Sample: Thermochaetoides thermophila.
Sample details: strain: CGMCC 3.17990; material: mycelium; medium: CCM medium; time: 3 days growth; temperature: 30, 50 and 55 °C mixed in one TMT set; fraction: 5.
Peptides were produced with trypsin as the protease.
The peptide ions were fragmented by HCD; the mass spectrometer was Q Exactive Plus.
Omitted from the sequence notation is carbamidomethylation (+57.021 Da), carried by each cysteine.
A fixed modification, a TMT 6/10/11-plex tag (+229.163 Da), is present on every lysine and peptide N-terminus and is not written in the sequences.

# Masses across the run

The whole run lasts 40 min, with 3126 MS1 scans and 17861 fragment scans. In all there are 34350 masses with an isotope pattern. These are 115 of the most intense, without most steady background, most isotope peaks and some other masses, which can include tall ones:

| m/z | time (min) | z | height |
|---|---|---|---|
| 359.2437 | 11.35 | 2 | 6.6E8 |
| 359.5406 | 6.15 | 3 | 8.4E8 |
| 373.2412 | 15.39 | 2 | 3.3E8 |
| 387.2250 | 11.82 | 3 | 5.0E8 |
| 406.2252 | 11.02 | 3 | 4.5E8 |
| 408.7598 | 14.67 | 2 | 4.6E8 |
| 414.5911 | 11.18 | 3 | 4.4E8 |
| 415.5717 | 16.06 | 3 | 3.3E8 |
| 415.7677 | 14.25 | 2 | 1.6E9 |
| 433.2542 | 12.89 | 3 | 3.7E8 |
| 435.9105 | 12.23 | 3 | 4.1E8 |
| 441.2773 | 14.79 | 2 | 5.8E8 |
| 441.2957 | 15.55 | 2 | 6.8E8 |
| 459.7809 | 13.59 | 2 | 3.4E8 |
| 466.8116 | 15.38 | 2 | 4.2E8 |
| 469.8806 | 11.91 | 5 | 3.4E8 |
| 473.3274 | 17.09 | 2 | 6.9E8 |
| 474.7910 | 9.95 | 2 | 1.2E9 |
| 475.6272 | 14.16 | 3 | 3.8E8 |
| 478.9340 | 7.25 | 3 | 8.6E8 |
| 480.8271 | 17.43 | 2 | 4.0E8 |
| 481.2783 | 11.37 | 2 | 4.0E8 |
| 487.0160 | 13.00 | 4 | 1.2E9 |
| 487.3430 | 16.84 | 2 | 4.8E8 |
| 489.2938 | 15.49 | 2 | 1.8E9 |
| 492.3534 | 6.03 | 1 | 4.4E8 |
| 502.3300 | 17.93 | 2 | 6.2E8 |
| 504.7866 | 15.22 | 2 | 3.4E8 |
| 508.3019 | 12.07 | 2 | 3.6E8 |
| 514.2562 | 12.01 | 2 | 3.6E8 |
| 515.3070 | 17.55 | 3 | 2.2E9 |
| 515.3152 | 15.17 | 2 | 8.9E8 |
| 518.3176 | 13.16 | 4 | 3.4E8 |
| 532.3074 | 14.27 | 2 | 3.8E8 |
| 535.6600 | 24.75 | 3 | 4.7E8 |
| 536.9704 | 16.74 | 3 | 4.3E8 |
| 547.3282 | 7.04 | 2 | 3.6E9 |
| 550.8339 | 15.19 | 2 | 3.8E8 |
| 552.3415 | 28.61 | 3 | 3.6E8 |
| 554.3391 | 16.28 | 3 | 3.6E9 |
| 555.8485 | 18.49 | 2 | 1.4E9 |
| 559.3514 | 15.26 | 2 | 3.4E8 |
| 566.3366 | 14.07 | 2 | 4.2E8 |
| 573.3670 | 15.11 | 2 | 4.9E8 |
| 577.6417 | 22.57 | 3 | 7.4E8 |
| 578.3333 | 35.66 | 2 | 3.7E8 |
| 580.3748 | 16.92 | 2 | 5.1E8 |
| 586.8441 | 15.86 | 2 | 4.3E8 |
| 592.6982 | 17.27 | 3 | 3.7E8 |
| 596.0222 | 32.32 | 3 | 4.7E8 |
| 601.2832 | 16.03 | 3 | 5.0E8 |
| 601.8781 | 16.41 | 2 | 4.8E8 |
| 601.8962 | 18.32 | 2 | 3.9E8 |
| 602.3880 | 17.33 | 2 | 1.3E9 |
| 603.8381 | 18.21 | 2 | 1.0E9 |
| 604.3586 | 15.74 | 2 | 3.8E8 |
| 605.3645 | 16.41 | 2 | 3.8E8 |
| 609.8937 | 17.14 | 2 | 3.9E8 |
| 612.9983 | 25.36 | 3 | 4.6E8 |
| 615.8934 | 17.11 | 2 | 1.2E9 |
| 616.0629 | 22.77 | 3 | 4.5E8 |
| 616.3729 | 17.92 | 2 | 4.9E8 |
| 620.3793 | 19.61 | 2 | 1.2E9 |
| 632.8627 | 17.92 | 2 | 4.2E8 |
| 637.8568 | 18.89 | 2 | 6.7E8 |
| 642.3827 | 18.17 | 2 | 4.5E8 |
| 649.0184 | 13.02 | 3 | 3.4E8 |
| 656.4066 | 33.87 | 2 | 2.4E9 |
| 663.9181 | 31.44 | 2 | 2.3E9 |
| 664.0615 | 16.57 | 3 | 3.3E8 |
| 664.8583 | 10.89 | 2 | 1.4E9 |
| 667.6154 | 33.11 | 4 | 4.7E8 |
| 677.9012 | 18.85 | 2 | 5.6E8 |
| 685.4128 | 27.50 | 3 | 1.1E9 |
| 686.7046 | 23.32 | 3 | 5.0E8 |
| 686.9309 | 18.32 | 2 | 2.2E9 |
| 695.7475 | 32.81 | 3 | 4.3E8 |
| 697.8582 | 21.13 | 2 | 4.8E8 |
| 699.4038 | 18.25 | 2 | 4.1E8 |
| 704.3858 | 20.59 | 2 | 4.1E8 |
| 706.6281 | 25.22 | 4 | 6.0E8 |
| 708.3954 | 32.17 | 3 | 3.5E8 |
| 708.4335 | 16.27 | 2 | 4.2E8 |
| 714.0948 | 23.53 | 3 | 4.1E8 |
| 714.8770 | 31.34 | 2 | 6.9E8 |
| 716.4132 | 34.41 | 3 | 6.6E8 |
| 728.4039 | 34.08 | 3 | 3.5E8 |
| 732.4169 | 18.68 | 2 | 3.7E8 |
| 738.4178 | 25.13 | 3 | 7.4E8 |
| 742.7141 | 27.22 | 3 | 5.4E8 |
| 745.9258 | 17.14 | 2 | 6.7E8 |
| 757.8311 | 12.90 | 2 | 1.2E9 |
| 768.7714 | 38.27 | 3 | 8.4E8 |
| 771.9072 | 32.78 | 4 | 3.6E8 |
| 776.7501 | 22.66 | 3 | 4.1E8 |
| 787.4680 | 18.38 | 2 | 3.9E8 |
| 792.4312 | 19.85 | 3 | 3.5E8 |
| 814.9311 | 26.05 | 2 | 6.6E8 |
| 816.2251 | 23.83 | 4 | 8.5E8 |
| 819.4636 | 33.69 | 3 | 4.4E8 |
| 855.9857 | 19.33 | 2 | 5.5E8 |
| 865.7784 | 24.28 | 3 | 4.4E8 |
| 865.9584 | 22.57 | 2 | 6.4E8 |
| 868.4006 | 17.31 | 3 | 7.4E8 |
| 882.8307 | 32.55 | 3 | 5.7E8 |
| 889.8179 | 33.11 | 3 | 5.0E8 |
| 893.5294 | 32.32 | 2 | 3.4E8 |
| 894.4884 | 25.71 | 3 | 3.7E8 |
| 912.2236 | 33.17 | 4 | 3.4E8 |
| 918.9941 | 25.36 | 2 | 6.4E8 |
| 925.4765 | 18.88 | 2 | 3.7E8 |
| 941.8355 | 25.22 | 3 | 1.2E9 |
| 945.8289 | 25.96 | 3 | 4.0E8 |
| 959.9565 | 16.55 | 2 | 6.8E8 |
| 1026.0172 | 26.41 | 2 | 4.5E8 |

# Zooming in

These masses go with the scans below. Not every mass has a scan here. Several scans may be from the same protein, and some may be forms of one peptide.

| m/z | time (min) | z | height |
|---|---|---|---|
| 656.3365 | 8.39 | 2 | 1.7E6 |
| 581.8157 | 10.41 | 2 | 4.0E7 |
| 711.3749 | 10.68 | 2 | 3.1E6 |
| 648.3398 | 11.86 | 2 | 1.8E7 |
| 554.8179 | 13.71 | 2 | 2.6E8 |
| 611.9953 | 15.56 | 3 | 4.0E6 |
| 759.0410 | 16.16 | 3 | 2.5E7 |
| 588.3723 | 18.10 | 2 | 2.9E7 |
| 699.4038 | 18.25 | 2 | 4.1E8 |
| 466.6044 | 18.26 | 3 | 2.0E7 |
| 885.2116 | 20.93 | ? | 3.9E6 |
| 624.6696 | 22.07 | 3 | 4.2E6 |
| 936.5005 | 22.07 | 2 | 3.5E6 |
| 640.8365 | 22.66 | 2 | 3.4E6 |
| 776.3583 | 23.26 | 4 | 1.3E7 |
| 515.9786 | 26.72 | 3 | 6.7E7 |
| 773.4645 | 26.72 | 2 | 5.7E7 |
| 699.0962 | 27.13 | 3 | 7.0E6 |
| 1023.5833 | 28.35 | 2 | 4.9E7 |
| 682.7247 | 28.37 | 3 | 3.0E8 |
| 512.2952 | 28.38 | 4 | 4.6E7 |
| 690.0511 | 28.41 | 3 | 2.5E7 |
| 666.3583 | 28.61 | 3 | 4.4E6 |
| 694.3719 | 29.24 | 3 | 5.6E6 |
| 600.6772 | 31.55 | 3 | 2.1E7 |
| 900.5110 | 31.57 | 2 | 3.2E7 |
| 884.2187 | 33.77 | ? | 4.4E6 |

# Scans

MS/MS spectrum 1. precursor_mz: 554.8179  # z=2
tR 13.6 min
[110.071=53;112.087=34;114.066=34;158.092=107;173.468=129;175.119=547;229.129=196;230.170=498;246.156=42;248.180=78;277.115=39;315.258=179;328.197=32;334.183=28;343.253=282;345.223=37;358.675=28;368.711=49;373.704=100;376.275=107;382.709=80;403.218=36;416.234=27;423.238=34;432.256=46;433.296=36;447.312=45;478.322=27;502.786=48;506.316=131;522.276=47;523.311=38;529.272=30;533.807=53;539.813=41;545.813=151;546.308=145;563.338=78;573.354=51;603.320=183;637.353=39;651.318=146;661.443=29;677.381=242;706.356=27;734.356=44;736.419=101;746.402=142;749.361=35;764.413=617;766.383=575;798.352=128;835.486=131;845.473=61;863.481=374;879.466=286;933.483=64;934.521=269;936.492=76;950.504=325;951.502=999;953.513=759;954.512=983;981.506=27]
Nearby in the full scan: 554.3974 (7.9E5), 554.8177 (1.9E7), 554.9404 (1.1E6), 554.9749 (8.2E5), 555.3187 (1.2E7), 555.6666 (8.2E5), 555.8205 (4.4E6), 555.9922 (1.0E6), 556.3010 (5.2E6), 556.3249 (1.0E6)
Possible peptides: {"LYGNSVAR": 0.99}
Protein: Rab GDP dissociation inhibitor (CTHT_0029670, G0S8F2, Chaetomium thermophilum)
Labelled peaks: 112.087 = R-NH3 immonium, 158.092 = y1-NH3, 175.119 = y1, 229.129 = y2-NH3, 230.170 = tag ion, 246.156 = y2, 315.258 = a1, 328.197 = y3-NH3, 343.253 = b1, 345.223 = y3, 432.256 = y4, 478.322 = a2, 506.316 = b2, 529.272 = y5-NH3, 545.813 = precursor-H2O++, 563.338 = b3, 603.320 = y6, 677.381 = b4, 736.419 = a5, 746.402 = b5-H2O, 749.361 = y7-NH3, 764.413 = b5, 766.383 = y7, 835.486 = a6, 845.473 = b6-H2O, 863.481 = b6, 934.521 = b7

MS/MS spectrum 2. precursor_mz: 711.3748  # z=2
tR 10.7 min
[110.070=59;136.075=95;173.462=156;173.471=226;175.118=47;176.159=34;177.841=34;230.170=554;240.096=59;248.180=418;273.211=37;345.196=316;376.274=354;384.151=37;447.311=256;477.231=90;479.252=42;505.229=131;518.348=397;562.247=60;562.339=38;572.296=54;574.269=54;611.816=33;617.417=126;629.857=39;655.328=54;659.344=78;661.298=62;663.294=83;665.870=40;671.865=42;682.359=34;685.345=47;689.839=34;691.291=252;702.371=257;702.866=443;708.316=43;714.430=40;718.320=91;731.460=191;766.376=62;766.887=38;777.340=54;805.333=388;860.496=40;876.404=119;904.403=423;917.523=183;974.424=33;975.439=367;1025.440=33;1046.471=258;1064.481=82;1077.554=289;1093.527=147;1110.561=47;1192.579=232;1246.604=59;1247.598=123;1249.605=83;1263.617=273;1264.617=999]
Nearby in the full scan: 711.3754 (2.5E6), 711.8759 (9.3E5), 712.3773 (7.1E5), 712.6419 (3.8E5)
Possible peptides: {"DCGENVAAK": 0.99}
Protein: Putative GTPase-activating protein (CTHT_0009520, G0S0C4, Chaetomium thermophilum)
Labelled peaks: 230.170 = tag ion, 345.196 = b1, 376.274 = y1, 447.311 = y2, 477.231 = a2, 505.229 = b2, 518.348 = y3, 562.247 = b3, 617.417 = y4, 663.294 = a4, 691.291 = b4, 702.371 = precursor-H2O++, 702.866 = precursor-NH3++, 714.430 = y5-NH3, 731.460 = y5, 777.340 = a5, 805.333 = b5, 860.496 = y6, 876.404 = a6, 904.403 = b6, 917.523 = y7, 975.439 = b7, 1046.471 = b8, 1077.554 = y8

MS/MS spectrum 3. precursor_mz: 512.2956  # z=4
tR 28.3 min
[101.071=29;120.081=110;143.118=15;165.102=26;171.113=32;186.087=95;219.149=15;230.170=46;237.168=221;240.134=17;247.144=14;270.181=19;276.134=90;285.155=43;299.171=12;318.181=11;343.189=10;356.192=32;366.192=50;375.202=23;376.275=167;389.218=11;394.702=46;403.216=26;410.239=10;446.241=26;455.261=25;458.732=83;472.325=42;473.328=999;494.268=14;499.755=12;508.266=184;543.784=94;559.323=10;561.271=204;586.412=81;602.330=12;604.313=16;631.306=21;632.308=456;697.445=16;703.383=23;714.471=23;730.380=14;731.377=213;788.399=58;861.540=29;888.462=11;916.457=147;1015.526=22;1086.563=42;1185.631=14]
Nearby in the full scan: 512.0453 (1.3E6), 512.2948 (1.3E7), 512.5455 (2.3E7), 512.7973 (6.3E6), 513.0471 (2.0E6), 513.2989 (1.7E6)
Possible peptides: {"ESDAVGQVAVFQLPK": 0.99}
Protein: Putative carbohydrate binding protein (CTHT_0054770, G0SBU0, Chaetomium thermophilum)
Labelled peaks: 101.071 = Q immonium, 120.081 = F immonium, 143.118 = int AV-CO, 171.113 = int AV, 186.087 = int GQ, 219.149 = int VF-CO, 230.170 = tag ion, 237.168 = y2++, 247.144 = int VF, 270.181 = int VAV, 276.134 = int FQ, 285.155 = int VGQ, 299.171 = int QVA, 318.181 = int AVF, 356.192 = int AVGQ, 375.202 = int VFQ, 376.275 = y1, 389.218 = int FQL, 446.241 = b2, 473.328 = y2, 561.271 = b3, 586.412 = y3, 604.313 = a4, 632.308 = b4, 697.445 = y4-NH3, 703.383 = a5, 714.471 = y4, 731.377 = b5, 788.399 = b6, 861.540 = y5, 888.462 = a7, 916.457 = b7, 1015.526 = b8, 1086.563 = b9, 1185.631 = b10

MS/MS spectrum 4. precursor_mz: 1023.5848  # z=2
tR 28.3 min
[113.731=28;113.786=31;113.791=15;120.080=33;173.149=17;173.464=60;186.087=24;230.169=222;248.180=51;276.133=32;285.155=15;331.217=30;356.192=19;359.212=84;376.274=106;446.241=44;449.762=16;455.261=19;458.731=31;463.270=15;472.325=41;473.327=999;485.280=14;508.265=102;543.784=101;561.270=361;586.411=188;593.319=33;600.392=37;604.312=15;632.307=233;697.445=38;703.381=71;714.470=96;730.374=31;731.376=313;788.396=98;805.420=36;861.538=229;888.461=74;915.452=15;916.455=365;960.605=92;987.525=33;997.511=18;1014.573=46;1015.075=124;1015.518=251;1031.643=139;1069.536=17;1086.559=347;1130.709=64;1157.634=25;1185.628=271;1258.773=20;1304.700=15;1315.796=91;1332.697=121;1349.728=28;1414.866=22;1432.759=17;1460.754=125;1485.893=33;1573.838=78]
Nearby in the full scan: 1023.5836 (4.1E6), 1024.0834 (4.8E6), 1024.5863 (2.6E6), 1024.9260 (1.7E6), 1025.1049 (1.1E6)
The same neutral mass as scan 3, at another charge and at about the same time. Shared peaks include that scan's b8, b9, b10, y1, y2, y3, y4 and y5.
Possible peptides: {"ESDAVGQVAVFQLPK": 0.99}
Protein: Putative carbohydrate binding protein (CTHT_0054770, G0SBU0, Chaetomium thermophilum)
Labelled peaks: 120.080 = F immonium, 186.087 = int GQ, 230.169 = tag ion, 276.133 = int FQ, 285.155 = int VGQ, 331.217 = a1, 356.192 = int AVGQ, 359.212 = b1, 376.274 = y1, 446.241 = b2, 473.327 = y2, 561.270 = b3, 586.411 = y3, 604.312 = a4, 632.307 = b4, 697.445 = y4-NH3, 703.381 = a5, 714.470 = y4, 731.376 = b5, 788.396 = b6, 861.538 = y5, 888.461 = a7, 916.455 = b7, 960.605 = y6, 987.525 = a8, 997.511 = b8-H2O, 1014.573 = precursor-H2O++, 1015.075 = precursor-NH3++, 1015.518 = b8, 1031.643 = y7, 1069.536 = b9-NH3, 1086.559 = b9, 1130.709 = y8, 1157.634 = a10, 1185.628 = b10, 1258.773 = y9, 1304.700 = a11, 1315.796 = y10, 1332.697 = b11, 1414.866 = y11, 1432.759 = a12, 1460.754 = b12, 1485.893 = y12, 1573.838 = b13

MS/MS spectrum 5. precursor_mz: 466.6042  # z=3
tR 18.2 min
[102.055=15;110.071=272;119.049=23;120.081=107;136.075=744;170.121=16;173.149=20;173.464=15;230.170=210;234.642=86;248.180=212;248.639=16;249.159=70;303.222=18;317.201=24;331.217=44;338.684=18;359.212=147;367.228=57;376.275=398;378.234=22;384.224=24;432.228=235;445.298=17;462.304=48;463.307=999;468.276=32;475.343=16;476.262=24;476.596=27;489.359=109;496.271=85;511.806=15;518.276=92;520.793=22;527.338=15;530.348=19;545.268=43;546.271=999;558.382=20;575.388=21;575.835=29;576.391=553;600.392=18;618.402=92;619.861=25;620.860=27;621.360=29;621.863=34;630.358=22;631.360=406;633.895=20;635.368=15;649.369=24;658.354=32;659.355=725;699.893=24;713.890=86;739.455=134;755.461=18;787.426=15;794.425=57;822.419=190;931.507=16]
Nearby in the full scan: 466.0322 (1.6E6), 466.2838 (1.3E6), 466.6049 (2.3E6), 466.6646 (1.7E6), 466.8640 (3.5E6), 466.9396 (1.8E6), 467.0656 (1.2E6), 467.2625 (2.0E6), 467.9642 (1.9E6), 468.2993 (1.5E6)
Possible peptides: {"SDNIYISK": 0.99}
Protein: Rab GDP dissociation inhibitor (CTHT_0029670, G0S8F2, Chaetomium thermophilum)
Labelled peaks: 136.075 = Y immonium, 230.170 = tag ion, 317.201 = b1, 376.275 = y1, 432.228 = b2, 445.298 = y2-H2O, 463.307 = y2, 518.276 = a3, 546.271 = b3, 558.382 = y3-H2O, 576.391 = y3, 631.360 = a4, 659.355 = b4, 739.455 = y4, 794.425 = a5, 822.419 = b5

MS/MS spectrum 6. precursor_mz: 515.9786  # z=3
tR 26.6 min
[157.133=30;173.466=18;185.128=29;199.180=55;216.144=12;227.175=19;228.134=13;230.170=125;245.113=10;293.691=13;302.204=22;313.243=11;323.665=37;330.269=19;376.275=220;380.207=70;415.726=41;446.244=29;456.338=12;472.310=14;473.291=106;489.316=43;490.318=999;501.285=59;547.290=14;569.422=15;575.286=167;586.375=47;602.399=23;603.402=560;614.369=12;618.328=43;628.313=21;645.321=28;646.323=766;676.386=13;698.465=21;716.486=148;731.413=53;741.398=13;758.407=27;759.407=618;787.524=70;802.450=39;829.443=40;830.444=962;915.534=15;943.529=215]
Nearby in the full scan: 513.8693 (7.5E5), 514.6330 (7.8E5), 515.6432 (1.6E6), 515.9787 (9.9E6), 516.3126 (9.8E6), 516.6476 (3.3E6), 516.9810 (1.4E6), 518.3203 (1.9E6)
Possible peptides: {"SEEALALLNK": 0.99}
Protein: Coatomer subunit epsilon (CTHT_0052450, G0SDN9, Chaetomium thermophilum)
Labelled peaks: 157.133 = int AL-CO, 185.128 = int AL, 199.180 = int LL-CO, 227.175 = int LL, 228.134 = int LN, 230.170 = tag ion, 293.691 = y3-NH3++, 302.204 = y3++, 376.275 = y1, 446.244 = b2, 472.310 = y2-H2O, 473.291 = y2-NH3, 490.318 = y2, 547.290 = a3, 575.286 = b3, 586.375 = y3-NH3, 603.402 = y3, 618.328 = a4, 628.313 = b4-H2O, 646.323 = b4, 716.486 = y4, 731.413 = a5, 741.398 = b5-H2O, 759.407 = b5, 787.524 = y5, 802.450 = a6, 830.444 = b6, 915.534 = a7, 943.529 = b7

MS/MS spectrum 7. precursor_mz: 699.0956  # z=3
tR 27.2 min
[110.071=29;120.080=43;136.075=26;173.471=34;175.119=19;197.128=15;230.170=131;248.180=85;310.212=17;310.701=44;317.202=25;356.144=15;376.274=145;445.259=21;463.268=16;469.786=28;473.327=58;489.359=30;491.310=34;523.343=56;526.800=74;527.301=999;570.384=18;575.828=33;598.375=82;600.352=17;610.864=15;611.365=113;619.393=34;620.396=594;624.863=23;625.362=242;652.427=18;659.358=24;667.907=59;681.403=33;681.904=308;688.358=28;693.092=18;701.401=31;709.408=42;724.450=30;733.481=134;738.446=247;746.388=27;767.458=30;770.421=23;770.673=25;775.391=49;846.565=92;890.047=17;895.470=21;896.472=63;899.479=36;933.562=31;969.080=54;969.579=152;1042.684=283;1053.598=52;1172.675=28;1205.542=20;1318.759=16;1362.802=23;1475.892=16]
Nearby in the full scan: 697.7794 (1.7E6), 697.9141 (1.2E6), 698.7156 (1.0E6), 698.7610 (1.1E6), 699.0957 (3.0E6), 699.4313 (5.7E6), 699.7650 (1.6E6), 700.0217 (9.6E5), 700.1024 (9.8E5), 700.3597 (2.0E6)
Possible peptides: {"SYTKDPVLLPFK": 0.99}
Protein: 1-acyl-sn-glycerol-3-phosphate acyltransferase (CTHT_0070190, G0SHJ0, Chaetomium thermophilum)
Labelled peaks: 120.080 = F immonium, 136.075 = Y immonium, 197.128 = int PV, 230.170 = tag ion, 310.212 = int PVL, 310.701 = y3++, 317.202 = b1, 376.274 = y1, 469.786 = b4++, 523.343 = y2, 527.301 = b5++, 575.828 = b6++, 620.396 = y3, 625.362 = b7++, 681.904 = b8++, 693.092 = precursor-H2O+++, 733.481 = y4, 738.446 = b9++, 846.565 = y5, 890.047 = y11++, 1042.684 = y7, 1053.598 = b5, 1362.802 = b8, 1475.892 = b9

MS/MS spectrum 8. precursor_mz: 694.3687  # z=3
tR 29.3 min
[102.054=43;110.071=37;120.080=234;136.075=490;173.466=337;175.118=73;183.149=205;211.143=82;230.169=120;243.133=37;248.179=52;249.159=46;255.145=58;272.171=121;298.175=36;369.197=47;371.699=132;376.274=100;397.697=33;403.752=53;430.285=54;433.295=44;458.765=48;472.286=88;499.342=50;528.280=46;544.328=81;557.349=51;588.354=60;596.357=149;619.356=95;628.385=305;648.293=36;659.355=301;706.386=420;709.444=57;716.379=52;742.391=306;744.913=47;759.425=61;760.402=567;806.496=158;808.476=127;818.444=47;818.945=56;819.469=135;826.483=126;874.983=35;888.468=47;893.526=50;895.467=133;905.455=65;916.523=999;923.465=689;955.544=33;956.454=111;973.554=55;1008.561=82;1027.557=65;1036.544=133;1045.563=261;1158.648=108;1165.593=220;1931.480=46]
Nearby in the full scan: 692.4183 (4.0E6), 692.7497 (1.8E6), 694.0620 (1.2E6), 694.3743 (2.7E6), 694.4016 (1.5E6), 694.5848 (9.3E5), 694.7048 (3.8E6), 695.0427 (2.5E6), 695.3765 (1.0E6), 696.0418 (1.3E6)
Possible peptides: {"TVNDTYIEPISFTVPR": 0.90}
Protein: Coronin (CTHT_0070970, G0SFI7, Chaetomium thermophilum)
Labelled peaks: 102.054 = E immonium, 120.080 = F immonium, 136.075 = Y immonium, 175.118 = y1, 183.149 = int PI-CO, 211.143 = int PI, 230.169 = tag ion, 243.133 = int IE, 255.145 = y2-NH3, 272.171 = y2, 298.175 = int PIS, 430.285 = b2, 458.765 = y8++, 472.286 = y4, 544.328 = b3, 619.356 = y5, 659.355 = b4, 706.386 = y6, 742.391 = b5-H2O, 760.402 = b5, 819.469 = y7, 895.467 = a6, 905.455 = b6-H2O, 916.523 = y8, 923.465 = b6, 1027.557 = y9-H2O, 1036.544 = b7, 1045.563 = y9, 1158.648 = y10, 1165.593 = b8

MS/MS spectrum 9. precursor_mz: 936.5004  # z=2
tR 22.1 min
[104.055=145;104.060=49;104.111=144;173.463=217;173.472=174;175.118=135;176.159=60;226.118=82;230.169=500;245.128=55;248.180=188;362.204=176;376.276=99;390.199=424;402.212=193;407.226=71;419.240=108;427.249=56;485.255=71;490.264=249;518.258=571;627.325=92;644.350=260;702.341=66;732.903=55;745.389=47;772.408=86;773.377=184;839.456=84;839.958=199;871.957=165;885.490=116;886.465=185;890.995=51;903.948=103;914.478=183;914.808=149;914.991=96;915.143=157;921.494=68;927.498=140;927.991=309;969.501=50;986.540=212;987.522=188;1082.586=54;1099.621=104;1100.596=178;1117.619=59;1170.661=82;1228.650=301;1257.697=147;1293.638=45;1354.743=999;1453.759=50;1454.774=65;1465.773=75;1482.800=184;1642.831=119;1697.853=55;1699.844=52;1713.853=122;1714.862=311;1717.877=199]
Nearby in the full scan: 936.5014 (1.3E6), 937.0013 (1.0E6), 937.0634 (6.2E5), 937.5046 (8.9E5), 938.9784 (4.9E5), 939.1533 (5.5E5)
Possible peptides: {"CQPSAITLQPQPFR": 0.99}
Protein: Nuclear protein localization protein 4 (CTHT_0009420, G0S0B4, Chaetomium thermophilum)
Labelled peaks: 175.118 = y1, 226.118 = int QP, 230.169 = tag ion, 245.128 = int PF, 362.204 = a1, 390.199 = b1, 402.212 = y3-NH3, 419.240 = y3, 485.255 = y8-NH3++, 490.264 = a2, 518.258 = b2, 627.325 = y5-NH3, 644.350 = y5, 702.341 = b4, 732.903 = y13-H2O++, 745.389 = a5, 772.408 = y6, 773.377 = b5, 885.490 = y7, 886.465 = b6, 927.498 = precursor-H2O++, 927.991 = precursor-NH3++, 969.501 = b7-H2O, 986.540 = y8, 987.522 = b7, 1082.586 = b8-H2O, 1099.621 = y9, 1100.596 = b8, 1170.661 = y10, 1228.650 = b9, 1257.697 = y11, 1354.743 = y12, 1453.759 = b11, 1454.774 = b11 13C, 1465.773 = y13-NH3, 1482.800 = y13

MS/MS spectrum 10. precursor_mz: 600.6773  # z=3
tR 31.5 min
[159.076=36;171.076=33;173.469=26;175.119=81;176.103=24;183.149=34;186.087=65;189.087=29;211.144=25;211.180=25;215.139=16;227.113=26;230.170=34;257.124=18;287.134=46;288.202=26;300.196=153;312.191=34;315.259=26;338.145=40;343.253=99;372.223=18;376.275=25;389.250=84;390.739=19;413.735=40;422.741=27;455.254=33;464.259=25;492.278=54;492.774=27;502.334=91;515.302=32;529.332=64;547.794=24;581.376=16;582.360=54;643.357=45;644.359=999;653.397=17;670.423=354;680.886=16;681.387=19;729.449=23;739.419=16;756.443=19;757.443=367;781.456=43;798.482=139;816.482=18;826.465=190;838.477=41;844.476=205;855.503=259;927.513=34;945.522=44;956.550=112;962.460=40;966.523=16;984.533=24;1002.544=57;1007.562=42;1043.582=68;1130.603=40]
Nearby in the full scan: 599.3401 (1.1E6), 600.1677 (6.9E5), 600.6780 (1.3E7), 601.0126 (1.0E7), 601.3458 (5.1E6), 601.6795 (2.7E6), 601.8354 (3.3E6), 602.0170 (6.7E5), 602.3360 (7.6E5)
Possible peptides: {"IWDISTGQAPLTLR": 0.99}
Protein: Coronin (CTHT_0070970, G0SFI7, Chaetomium thermophilum)
Labelled peaks: 159.076 = int TG, 171.076 = int ST-H2O, 175.119 = y1, 183.149 = int PL-CO, 186.087 = int GQ, 189.087 = int ST, 211.144 = int PL, 215.139 = int LT, 230.170 = tag ion, 257.124 = int GQA, 287.134 = int TGQ, 288.202 = y2, 300.196 = y5++, 312.191 = int PLT, 315.259 = a1, 343.253 = b1, 372.223 = y3-NH3, 389.250 = y3, 390.739 = y7-H2O++, 502.334 = y4, 529.332 = b2, 581.376 = y5-H2O, 582.360 = y5-NH3, 644.359 = b3, 653.397 = y6-NH3, 670.423 = y6, 729.449 = a4, 757.443 = b4, 781.456 = y7-NH3, 798.482 = y7, 816.482 = a5, 826.465 = b5-H2O, 838.477 = y8-NH3, 844.476 = b5, 855.503 = y8, 927.513 = b6-H2O, 945.522 = b6, 956.550 = y9, 984.533 = b7-H2O, 1002.544 = b7, 1043.582 = y10, 1130.603 = b8

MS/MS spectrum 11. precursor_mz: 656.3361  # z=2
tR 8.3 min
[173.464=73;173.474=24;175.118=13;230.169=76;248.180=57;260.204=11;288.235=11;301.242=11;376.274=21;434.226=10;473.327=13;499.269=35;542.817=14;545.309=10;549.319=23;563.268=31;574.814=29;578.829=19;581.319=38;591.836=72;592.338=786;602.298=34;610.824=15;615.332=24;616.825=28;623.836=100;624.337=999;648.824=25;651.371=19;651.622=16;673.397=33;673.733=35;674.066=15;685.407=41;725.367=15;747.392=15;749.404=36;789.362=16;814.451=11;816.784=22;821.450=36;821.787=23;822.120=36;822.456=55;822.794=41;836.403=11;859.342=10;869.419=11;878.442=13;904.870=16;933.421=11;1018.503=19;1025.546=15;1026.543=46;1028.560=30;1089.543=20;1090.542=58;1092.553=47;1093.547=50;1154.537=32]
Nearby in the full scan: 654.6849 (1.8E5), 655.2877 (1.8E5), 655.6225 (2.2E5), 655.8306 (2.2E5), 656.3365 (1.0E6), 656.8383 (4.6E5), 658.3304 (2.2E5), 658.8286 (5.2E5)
Possible peptides: {"GM(+15.99)EPEM(+15.99)K": 0.90}
Protein: Rab GDP dissociation inhibitor (CTHT_0029670, G0S8F2, Chaetomium thermophilum)
Labelled peaks: 230.169 = tag ion, 376.274 = y1, 434.226 = b2, 499.269 = b3-CH4SO, 563.268 = b3, 624.337 = precursor-CH4SO++, 685.407 = y4-CH4SO, 725.367 = b5-CH4SO, 749.404 = y4, 789.362 = b5, 814.451 = y5-CH4SO, 878.442 = y5

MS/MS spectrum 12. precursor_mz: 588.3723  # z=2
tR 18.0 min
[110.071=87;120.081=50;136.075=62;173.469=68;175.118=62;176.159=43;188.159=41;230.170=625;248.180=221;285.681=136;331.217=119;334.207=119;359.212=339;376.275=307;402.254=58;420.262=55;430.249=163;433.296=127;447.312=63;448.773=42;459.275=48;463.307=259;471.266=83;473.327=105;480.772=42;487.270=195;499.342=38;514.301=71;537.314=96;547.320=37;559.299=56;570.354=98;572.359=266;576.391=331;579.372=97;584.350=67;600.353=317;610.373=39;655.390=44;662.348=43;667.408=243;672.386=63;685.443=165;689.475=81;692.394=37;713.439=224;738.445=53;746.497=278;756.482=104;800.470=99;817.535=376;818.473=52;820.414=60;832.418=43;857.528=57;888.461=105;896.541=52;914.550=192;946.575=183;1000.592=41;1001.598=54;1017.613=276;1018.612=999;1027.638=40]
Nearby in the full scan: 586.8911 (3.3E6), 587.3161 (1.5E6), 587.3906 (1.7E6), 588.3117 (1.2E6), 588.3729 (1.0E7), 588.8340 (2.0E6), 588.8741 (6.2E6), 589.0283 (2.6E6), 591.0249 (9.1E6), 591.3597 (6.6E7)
Possible peptides: {"EAGILSK": 0.99}
Protein: Methyltransferase-like protein (CTHT_0018290, G0S2S3, Chaetomium thermophilum)
Labelled peaks: 230.170 = tag ion, 331.217 = a1, 359.212 = b1, 376.275 = y1, 402.254 = a2, 430.249 = b2, 459.275 = a3, 463.307 = y2, 487.270 = b3, 572.359 = a4, 576.391 = y3, 579.372 = precursor-H2O++, 600.353 = b4, 685.443 = a5, 689.475 = y4, 713.439 = b5, 746.497 = y5, 800.470 = b6, 817.535 = y6

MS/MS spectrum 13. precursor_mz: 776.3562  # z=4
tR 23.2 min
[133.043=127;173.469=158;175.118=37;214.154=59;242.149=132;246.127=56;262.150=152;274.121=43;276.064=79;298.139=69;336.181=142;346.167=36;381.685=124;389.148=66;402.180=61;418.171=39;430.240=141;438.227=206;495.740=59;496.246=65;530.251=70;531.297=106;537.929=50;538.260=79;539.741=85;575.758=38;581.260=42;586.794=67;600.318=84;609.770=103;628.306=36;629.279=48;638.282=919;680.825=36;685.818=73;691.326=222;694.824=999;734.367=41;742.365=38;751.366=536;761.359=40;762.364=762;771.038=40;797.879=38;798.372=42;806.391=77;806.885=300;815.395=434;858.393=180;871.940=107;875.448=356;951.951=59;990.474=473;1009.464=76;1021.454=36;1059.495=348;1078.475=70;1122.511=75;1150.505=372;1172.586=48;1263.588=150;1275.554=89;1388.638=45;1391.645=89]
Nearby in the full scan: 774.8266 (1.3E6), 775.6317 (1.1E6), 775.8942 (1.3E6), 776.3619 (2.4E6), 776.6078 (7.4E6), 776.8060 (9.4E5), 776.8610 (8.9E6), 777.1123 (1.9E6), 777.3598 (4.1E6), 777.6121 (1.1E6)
Possible peptides: no confident match

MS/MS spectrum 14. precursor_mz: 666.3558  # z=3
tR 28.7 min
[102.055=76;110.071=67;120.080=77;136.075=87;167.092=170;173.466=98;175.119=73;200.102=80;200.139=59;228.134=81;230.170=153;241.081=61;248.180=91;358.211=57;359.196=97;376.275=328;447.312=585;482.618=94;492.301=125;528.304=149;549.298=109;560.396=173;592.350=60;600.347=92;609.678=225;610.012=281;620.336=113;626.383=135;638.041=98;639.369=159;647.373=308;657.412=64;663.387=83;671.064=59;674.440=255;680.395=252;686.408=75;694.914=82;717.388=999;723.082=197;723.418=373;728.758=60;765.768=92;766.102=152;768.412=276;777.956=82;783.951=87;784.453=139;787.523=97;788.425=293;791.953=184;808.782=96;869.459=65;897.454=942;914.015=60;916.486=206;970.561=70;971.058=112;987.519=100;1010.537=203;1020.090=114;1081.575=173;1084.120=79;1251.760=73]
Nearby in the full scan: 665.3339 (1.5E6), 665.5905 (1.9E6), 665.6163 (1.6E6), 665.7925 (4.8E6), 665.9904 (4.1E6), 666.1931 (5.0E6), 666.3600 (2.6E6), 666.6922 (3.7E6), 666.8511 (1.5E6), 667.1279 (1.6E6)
Possible peptides: {"YVFEELAQAPATSSVR": 0.99}
Protein: Coatomer subunit epsilon (CTHT_0052450, G0SDN9, Chaetomium thermophilum)
Labelled peaks: 102.055 = E immonium, 120.080 = F immonium, 136.075 = Y immonium, 175.119 = y1, 230.170 = tag ion, 359.196 = y7++, 492.301 = b2, 549.298 = y5, 620.336 = y6, 639.369 = b3, 717.388 = y7, 768.412 = b4, 788.425 = y8, 869.459 = a5, 897.454 = b5, 916.486 = y9, 987.519 = y10, 1010.537 = b6, 1081.575 = b7

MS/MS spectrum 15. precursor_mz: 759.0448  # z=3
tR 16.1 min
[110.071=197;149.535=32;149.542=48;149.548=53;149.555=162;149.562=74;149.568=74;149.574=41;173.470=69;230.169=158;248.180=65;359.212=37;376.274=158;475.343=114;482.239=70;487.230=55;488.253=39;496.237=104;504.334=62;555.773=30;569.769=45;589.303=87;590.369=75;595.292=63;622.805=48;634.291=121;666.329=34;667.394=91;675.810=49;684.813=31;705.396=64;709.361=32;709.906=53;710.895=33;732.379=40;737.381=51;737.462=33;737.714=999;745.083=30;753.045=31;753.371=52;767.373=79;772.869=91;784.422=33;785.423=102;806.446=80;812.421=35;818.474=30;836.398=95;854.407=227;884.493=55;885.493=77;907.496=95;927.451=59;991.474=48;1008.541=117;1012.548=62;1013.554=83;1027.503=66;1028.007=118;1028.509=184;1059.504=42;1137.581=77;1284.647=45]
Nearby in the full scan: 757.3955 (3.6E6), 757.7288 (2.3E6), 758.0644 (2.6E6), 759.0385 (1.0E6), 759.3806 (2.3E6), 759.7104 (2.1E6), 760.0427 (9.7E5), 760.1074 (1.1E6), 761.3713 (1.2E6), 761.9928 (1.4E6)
Possible peptides: {"SYDATSHFETTTDDVK": 0.90}
Protein: Rab GDP dissociation inhibitor (CTHT_0029670, G0S8F2, Chaetomium thermophilum)
Labelled peaks: 110.071 = H immonium, 230.169 = tag ion, 376.274 = y1, 475.343 = y2, 487.230 = b7-H2O++, 496.237 = b7++, 569.769 = b8++, 590.369 = y3, 595.292 = b3, 634.291 = b9++, 666.329 = b4, 675.810 = b10-H2O++, 684.813 = b10++, 705.396 = y4, 753.371 = precursor-NH3+++, 767.373 = b5, 806.446 = y5, 836.398 = b6-H2O, 854.407 = b6, 907.496 = y6, 991.474 = b7, 1008.541 = y7, 1137.581 = y8, 1284.647 = y9

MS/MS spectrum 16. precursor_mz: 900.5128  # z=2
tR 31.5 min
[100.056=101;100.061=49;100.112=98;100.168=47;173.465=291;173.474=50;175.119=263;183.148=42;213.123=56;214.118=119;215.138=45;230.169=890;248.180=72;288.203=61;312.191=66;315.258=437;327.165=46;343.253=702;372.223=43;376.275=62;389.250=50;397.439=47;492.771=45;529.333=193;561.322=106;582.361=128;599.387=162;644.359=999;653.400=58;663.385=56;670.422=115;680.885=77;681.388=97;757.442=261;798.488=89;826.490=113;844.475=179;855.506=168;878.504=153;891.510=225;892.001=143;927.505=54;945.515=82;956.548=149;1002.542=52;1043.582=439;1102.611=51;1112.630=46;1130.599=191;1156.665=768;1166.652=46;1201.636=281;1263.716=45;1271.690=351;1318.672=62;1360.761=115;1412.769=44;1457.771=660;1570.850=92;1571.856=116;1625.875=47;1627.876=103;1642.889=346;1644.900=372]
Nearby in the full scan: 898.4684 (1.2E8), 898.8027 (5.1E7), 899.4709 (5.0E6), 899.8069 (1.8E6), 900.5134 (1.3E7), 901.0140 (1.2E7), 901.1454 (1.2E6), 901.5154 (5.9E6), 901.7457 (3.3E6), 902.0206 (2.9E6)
The same neutral mass as scan 10, in a different charge state and at about the same time. Shared peaks include scan 10's y1, y2, y3, y6, y7, y8, y9 and y10.
Possible peptides: {"IWDISTGQAPLTLR": 0.99}
Protein: Coronin (CTHT_0070970, G0SFI7, Chaetomium thermophilum)
Labelled peaks: 175.119 = y1, 215.138 = int LT, 230.169 = tag ion, 288.203 = y2, 312.191 = int PLT, 315.258 = a1, 343.253 = b1, 372.223 = y3-NH3, 389.250 = y3, 529.333 = b2, 582.361 = y5-NH3, 599.387 = y5, 644.359 = b3, 653.400 = y6-NH3, 670.422 = y6, 757.442 = b4, 798.488 = y7, 844.475 = b5, 855.506 = y8, 891.510 = precursor-H2O++, 892.001 = precursor-NH3++, 927.505 = b6-H2O, 945.515 = b6, 956.548 = y9, 1002.542 = b7, 1043.582 = y10, 1102.611 = a8, 1130.599 = b8, 1156.665 = y11, 1201.636 = b9, 1271.690 = y12, 1457.771 = y13

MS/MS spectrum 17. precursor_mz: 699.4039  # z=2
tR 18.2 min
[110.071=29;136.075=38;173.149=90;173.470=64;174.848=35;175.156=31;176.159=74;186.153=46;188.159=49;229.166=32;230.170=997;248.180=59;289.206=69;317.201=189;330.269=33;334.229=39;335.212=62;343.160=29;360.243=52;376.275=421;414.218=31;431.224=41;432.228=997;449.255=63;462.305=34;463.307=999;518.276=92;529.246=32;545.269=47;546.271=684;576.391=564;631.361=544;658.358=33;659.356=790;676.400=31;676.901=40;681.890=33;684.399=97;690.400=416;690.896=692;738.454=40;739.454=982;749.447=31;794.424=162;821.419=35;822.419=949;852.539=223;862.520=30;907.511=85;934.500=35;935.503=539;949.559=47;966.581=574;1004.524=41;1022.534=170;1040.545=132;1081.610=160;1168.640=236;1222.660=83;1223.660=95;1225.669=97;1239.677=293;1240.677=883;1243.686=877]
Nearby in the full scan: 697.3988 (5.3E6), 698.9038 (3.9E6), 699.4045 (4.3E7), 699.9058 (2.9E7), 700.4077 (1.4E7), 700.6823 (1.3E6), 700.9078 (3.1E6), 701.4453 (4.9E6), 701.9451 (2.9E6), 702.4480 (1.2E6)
Same neutral mass as scan 5, in a different charge state and at about the same time. Recurring here: that scan's b2, b3, b4, b5, y1, y2, y3 and y4.
Possible peptides: {"SDNIYISK": 0.99}
Protein: Rab GDP dissociation inhibitor (CTHT_0029670, G0S8F2, Chaetomium thermophilum)
Labelled peaks: 136.075 = Y immonium, 230.170 = tag ion, 289.206 = a1, 317.201 = b1, 343.160 = int DNI, 376.275 = y1, 414.218 = b2-H2O, 432.228 = b2, 463.307 = y2, 518.276 = a3, 529.246 = b3-NH3, 546.271 = b3, 576.391 = y3, 631.361 = a4, 659.356 = b4, 690.400 = precursor-H2O++, 690.896 = precursor-NH3++, 739.454 = y4, 794.424 = a5, 822.419 = b5, 852.539 = y5, 907.511 = a6, 935.503 = b6, 949.559 = y6-NH3, 966.581 = y6, 1004.524 = b7-H2O, 1022.534 = b7, 1081.610 = y7

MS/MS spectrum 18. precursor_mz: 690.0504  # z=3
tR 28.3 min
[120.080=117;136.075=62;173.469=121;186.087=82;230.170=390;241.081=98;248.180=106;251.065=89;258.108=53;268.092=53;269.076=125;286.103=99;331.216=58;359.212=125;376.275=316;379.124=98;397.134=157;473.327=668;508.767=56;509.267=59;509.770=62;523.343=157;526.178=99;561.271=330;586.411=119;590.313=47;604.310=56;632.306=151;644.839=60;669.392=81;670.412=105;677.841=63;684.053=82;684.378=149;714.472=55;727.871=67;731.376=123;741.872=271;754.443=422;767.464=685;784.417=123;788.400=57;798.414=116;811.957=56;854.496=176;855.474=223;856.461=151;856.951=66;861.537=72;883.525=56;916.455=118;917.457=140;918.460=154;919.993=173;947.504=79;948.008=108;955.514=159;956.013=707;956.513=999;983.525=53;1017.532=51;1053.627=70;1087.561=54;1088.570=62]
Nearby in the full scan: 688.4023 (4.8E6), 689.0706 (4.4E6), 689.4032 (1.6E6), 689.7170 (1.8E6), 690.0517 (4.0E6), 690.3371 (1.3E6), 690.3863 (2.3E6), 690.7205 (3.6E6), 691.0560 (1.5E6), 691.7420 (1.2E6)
Possible peptides: no peptide assigned

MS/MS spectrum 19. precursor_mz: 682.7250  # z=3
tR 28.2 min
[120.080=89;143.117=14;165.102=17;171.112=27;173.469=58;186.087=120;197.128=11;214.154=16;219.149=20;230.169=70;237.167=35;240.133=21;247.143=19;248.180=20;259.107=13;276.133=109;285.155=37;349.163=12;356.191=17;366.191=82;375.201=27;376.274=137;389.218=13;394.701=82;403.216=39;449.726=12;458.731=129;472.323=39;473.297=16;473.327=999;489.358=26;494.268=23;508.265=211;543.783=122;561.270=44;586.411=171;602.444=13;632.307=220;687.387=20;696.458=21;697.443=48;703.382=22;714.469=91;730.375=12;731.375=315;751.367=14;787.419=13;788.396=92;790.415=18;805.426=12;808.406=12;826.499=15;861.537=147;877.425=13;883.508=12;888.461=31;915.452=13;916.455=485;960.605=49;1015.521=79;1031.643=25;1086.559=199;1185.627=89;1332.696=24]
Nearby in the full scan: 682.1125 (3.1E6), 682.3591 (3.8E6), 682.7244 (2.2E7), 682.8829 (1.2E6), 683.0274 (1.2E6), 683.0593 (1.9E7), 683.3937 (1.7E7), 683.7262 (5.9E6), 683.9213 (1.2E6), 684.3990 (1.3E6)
The same neutral mass as scan 3, in a different charge state and at about the same time. The peaks in common include that scan's b9, b10, y1, y2, y2++, y3, y4 and y5.
Possible peptides: {"ESDAVGQVAVFQLPK": 0.99}
Protein: Putative carbohydrate binding protein (CTHT_0054770, G0SBU0, Chaetomium thermophilum)
Labelled peaks: 120.080 = F immonium, 143.117 = int AV-CO, 171.112 = int AV, 186.087 = int GQ, 219.149 = int VF-CO, 230.169 = tag ion, 237.167 = y2++, 247.143 = int VF, 276.133 = int FQ, 285.155 = int VGQ, 356.191 = int AVGQ, 375.201 = int VFQ, 376.274 = y1, 389.218 = int FQL, 473.327 = y2, 561.270 = b3, 586.411 = y3, 632.307 = b4, 696.458 = y4-H2O, 697.443 = y4-NH3, 703.382 = a5, 714.469 = y4, 731.375 = b5, 788.396 = b6, 861.537 = y5, 888.461 = a7, 916.455 = b7, 960.605 = y6, 1015.521 = b8, 1031.643 = y7, 1086.559 = b9, 1185.627 = b10, 1332.696 = b11

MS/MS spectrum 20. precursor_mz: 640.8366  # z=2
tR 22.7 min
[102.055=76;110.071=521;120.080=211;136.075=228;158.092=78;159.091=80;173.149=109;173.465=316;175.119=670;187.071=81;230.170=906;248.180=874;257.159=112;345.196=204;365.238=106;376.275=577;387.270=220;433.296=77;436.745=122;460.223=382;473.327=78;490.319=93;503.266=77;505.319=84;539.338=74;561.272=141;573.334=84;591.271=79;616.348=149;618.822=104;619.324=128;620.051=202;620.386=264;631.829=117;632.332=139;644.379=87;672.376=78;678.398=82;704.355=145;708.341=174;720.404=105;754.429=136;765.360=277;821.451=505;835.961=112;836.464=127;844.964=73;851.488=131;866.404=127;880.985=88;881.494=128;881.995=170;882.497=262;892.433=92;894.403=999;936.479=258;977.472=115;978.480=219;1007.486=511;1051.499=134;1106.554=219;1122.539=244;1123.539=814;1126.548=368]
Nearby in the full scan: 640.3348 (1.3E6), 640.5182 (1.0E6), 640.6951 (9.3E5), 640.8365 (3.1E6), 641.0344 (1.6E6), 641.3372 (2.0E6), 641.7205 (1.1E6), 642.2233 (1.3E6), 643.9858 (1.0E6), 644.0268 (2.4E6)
Possible peptides: {"DDTFGELVR": 0.99}
Protein: Nuclear protein localization protein 4 (CTHT_0009420, G0S0B4, Chaetomium thermophilum)
Labelled peaks: 102.055 = E immonium, 120.080 = F immonium, 158.092 = y1-NH3, 175.119 = y1, 230.170 = tag ion, 257.159 = y2-NH3, 345.196 = b1, 387.270 = y3, 460.223 = b2, 561.272 = b3, 573.334 = y5, 631.829 = precursor-H2O++, 632.332 = precursor-H2O++ 13C, 708.341 = b4, 720.404 = y6, 765.360 = b5, 821.451 = y7, 866.404 = a6, 894.403 = b6, 936.479 = y8, 1007.486 = b7, 1106.554 = b8

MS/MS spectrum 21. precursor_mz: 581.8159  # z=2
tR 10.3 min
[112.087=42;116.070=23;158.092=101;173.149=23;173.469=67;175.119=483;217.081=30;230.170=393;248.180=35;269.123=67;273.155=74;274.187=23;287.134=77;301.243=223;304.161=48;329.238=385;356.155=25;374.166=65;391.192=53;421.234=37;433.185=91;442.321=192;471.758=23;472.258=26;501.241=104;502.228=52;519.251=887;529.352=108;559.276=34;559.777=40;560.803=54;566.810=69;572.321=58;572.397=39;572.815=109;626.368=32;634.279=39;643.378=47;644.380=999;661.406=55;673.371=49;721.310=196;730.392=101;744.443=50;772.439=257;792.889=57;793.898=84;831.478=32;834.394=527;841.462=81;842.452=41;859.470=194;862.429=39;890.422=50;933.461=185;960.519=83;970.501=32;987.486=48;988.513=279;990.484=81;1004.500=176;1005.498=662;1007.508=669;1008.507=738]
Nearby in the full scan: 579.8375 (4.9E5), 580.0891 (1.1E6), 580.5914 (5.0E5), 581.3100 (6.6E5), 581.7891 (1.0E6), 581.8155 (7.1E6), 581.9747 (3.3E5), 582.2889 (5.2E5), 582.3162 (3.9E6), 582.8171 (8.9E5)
Possible peptides: {"VISDQSER": 0.99}
Protein: Coronin (CTHT_0070970, G0SFI7, Chaetomium thermophilum)
Labelled peaks: 112.087 = R-NH3 immonium, 158.092 = y1-NH3, 175.119 = y1, 217.081 = int SE, 230.170 = tag ion, 287.134 = y2-NH3, 301.243 = a1, 304.161 = y2, 329.238 = b1, 374.166 = y3-NH3, 391.192 = y3, 442.321 = b2, 501.241 = y4-H2O, 502.228 = y4-NH3, 519.251 = y4, 529.352 = b3, 572.815 = precursor-H2O++, 626.368 = b4-H2O, 634.279 = y5, 644.380 = b4, 721.310 = y6, 744.443 = a5, 772.439 = b5, 831.478 = a6, 834.394 = y7, 841.462 = b6-H2O, 859.470 = b6, 960.519 = a7, 970.501 = b7-H2O, 988.513 = b7

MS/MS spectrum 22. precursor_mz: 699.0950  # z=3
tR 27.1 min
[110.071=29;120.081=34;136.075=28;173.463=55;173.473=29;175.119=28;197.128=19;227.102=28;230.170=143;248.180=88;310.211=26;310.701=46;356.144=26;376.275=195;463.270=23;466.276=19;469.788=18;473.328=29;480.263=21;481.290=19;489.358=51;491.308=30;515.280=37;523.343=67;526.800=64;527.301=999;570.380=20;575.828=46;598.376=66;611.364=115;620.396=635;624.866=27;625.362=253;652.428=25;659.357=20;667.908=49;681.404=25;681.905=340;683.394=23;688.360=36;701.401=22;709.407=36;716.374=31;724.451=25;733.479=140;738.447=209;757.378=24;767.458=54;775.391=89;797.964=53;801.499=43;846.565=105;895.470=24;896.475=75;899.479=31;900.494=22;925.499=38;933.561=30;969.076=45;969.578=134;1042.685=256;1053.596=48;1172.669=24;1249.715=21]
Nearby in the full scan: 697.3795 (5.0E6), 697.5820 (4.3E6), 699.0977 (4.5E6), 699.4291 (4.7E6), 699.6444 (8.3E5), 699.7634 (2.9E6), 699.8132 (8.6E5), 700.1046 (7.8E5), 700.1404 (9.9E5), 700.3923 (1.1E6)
The same precursor as scan 7 and at about the same time. The peaks in common include scan 7's b9++, y1, y2, y3, y3++, y4, y5 and y7.
Possible peptides: {"SYTKDPVLLPFK": 0.99}
Protein: 1-acyl-sn-glycerol-3-phosphate acyltransferase (CTHT_0070190, G0SHJ0, Chaetomium thermophilum)
Labelled peaks: 120.081 = F immonium, 136.075 = Y immonium, 197.128 = int PV, 230.170 = tag ion, 310.211 = int PVL, 310.701 = y3++, 376.275 = y1, 469.788 = b4++, 480.263 = b2, 523.343 = y2, 527.301 = b5++, 575.828 = b6++, 620.396 = y3, 625.362 = b7++, 681.905 = b8++, 733.479 = y4, 738.447 = b9++, 846.565 = y5, 1042.685 = y7, 1053.596 = b5, 1249.715 = b7

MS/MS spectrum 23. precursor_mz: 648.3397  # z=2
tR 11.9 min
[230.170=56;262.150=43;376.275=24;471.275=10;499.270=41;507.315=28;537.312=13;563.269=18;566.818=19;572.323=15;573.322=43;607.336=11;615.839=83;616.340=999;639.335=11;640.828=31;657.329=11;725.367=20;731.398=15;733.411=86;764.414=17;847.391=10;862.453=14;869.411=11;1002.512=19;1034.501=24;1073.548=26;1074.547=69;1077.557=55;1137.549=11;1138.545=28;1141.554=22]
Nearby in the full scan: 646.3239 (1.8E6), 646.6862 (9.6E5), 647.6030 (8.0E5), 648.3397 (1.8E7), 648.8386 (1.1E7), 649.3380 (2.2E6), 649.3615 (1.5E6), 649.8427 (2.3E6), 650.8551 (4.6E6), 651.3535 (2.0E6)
Relative to scan 11, this peptide measures about 15.99 Da lighter. Shared peaks include scan 11's b3 and y1. Shifted by that mass: scan 11's y4 to 733.411, y5 to 862.453.
Possible peptides: {"GM(+15.99)EPEMK": 0.90}
Protein: Rab GDP dissociation inhibitor (CTHT_0029670, G0S8F2, Chaetomium thermophilum)
Labelled peaks: 230.170 = tag ion, 376.275 = y1, 499.270 = b3-CH4SO, 507.315 = y2, 563.269 = b3, 616.340 = precursor-CH4SO++, 639.335 = precursor-H2O++, 725.367 = b5-CH4SO, 733.411 = y4, 862.453 = y5

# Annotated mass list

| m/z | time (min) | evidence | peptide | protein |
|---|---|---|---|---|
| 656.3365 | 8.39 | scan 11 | GM(+15.99)EPEM(+15.99)K | Rab GDP dissociation inhibitor (G0S8F2) |
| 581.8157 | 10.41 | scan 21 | VISDQSER | Coronin (G0SFI7) |
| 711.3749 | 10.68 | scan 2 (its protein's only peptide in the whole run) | DCGENVAAK | Putative GTPase-activating protein (G0S0C4) (rests on one peptide) |
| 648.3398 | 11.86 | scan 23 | GM(+15.99)EPEMK | Rab GDP dissociation inhibitor (G0S8F2) |
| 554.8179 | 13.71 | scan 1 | LYGNSVAR | Rab GDP dissociation inhibitor (G0S8F2) |
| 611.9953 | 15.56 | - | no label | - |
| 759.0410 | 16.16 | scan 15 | SYDATSHFETTTDDVK | Rab GDP dissociation inhibitor (G0S8F2) |
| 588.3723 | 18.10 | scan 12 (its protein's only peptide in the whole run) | EAGILSK | Methyltransferase-like protein (G0S2S3) (rests on one peptide) |
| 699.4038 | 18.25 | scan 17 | SDNIYISK | Rab GDP dissociation inhibitor (G0S8F2) |
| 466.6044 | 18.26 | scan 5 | SDNIYISK | Rab GDP dissociation inhibitor (G0S8F2) |
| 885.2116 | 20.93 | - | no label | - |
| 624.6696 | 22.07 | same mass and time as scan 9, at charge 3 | CQPSAITLQPQPFR | Nuclear protein localization protein 4 (G0S0B4) |
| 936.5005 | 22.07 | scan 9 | CQPSAITLQPQPFR | Nuclear protein localization protein 4 (G0S0B4) |
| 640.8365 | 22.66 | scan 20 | DDTFGELVR | Nuclear protein localization protein 4 (G0S0B4) |
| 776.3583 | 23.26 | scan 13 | no label | - |
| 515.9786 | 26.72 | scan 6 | SEEALALLNK | Coatomer subunit epsilon (G0SDN9) |
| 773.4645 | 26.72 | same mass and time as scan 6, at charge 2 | SEEALALLNK | Coatomer subunit epsilon (G0SDN9) |
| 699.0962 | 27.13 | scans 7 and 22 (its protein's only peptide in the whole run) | SYTKDPVLLPFK | 1-acyl-sn-glycerol-3-phosphate acyltransferase (G0SHJ0) (rests on one peptide) |
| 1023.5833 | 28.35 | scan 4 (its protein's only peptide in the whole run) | ESDAVGQVAVFQLPK | Putative carbohydrate binding protein (G0SBU0) (rests on one peptide) |
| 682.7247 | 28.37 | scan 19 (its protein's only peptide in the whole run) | ESDAVGQVAVFQLPK | Putative carbohydrate binding protein (G0SBU0) (rests on one peptide) |
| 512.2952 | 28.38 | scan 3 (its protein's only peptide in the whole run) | ESDAVGQVAVFQLPK | Putative carbohydrate binding protein (G0SBU0) (rests on one peptide) |
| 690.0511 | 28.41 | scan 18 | no label | - |
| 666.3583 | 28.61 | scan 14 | YVFEELAQAPATSSVR | Coatomer subunit epsilon (G0SDN9) |
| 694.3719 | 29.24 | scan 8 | TVNDTYIEPISFTVPR | Coronin (G0SFI7) |
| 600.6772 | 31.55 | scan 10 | IWDISTGQAPLTLR | Coronin (G0SFI7) |
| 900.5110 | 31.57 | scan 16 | IWDISTGQAPLTLR | Coronin (G0SFI7) |
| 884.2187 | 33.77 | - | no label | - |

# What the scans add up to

- Scans 1, 5, 11, 15, 17 and 23: 4 peptides of Rab GDP dissociation inhibitor (CTHT_0029670, G0S8F2, Chaetomium thermophilum). These scans cover residues 223-230, 286-292 and 417-440 of its 465 residues.
- Scans 6 and 14: 2 peptides of Coatomer subunit epsilon (CTHT_0052450, G0SDN9, Chaetomium thermophilum). These scans cover residues 119-128 and 190-205 of its 296 residues.
- Scans 8, 10, 16 and 21: 3 peptides of Coronin (CTHT_0070970, G0SFI7, Chaetomium thermophilum). These scans cover residues 164-177, 341-356 and 597-604 of its 653 residues.
- Scans 9 and 20: 2 peptides of Nuclear protein localization protein 4 (CTHT_0009420, G0S0B4, Chaetomium thermophilum). These scans cover residues 19-27 and 242-255 of its 659 residues.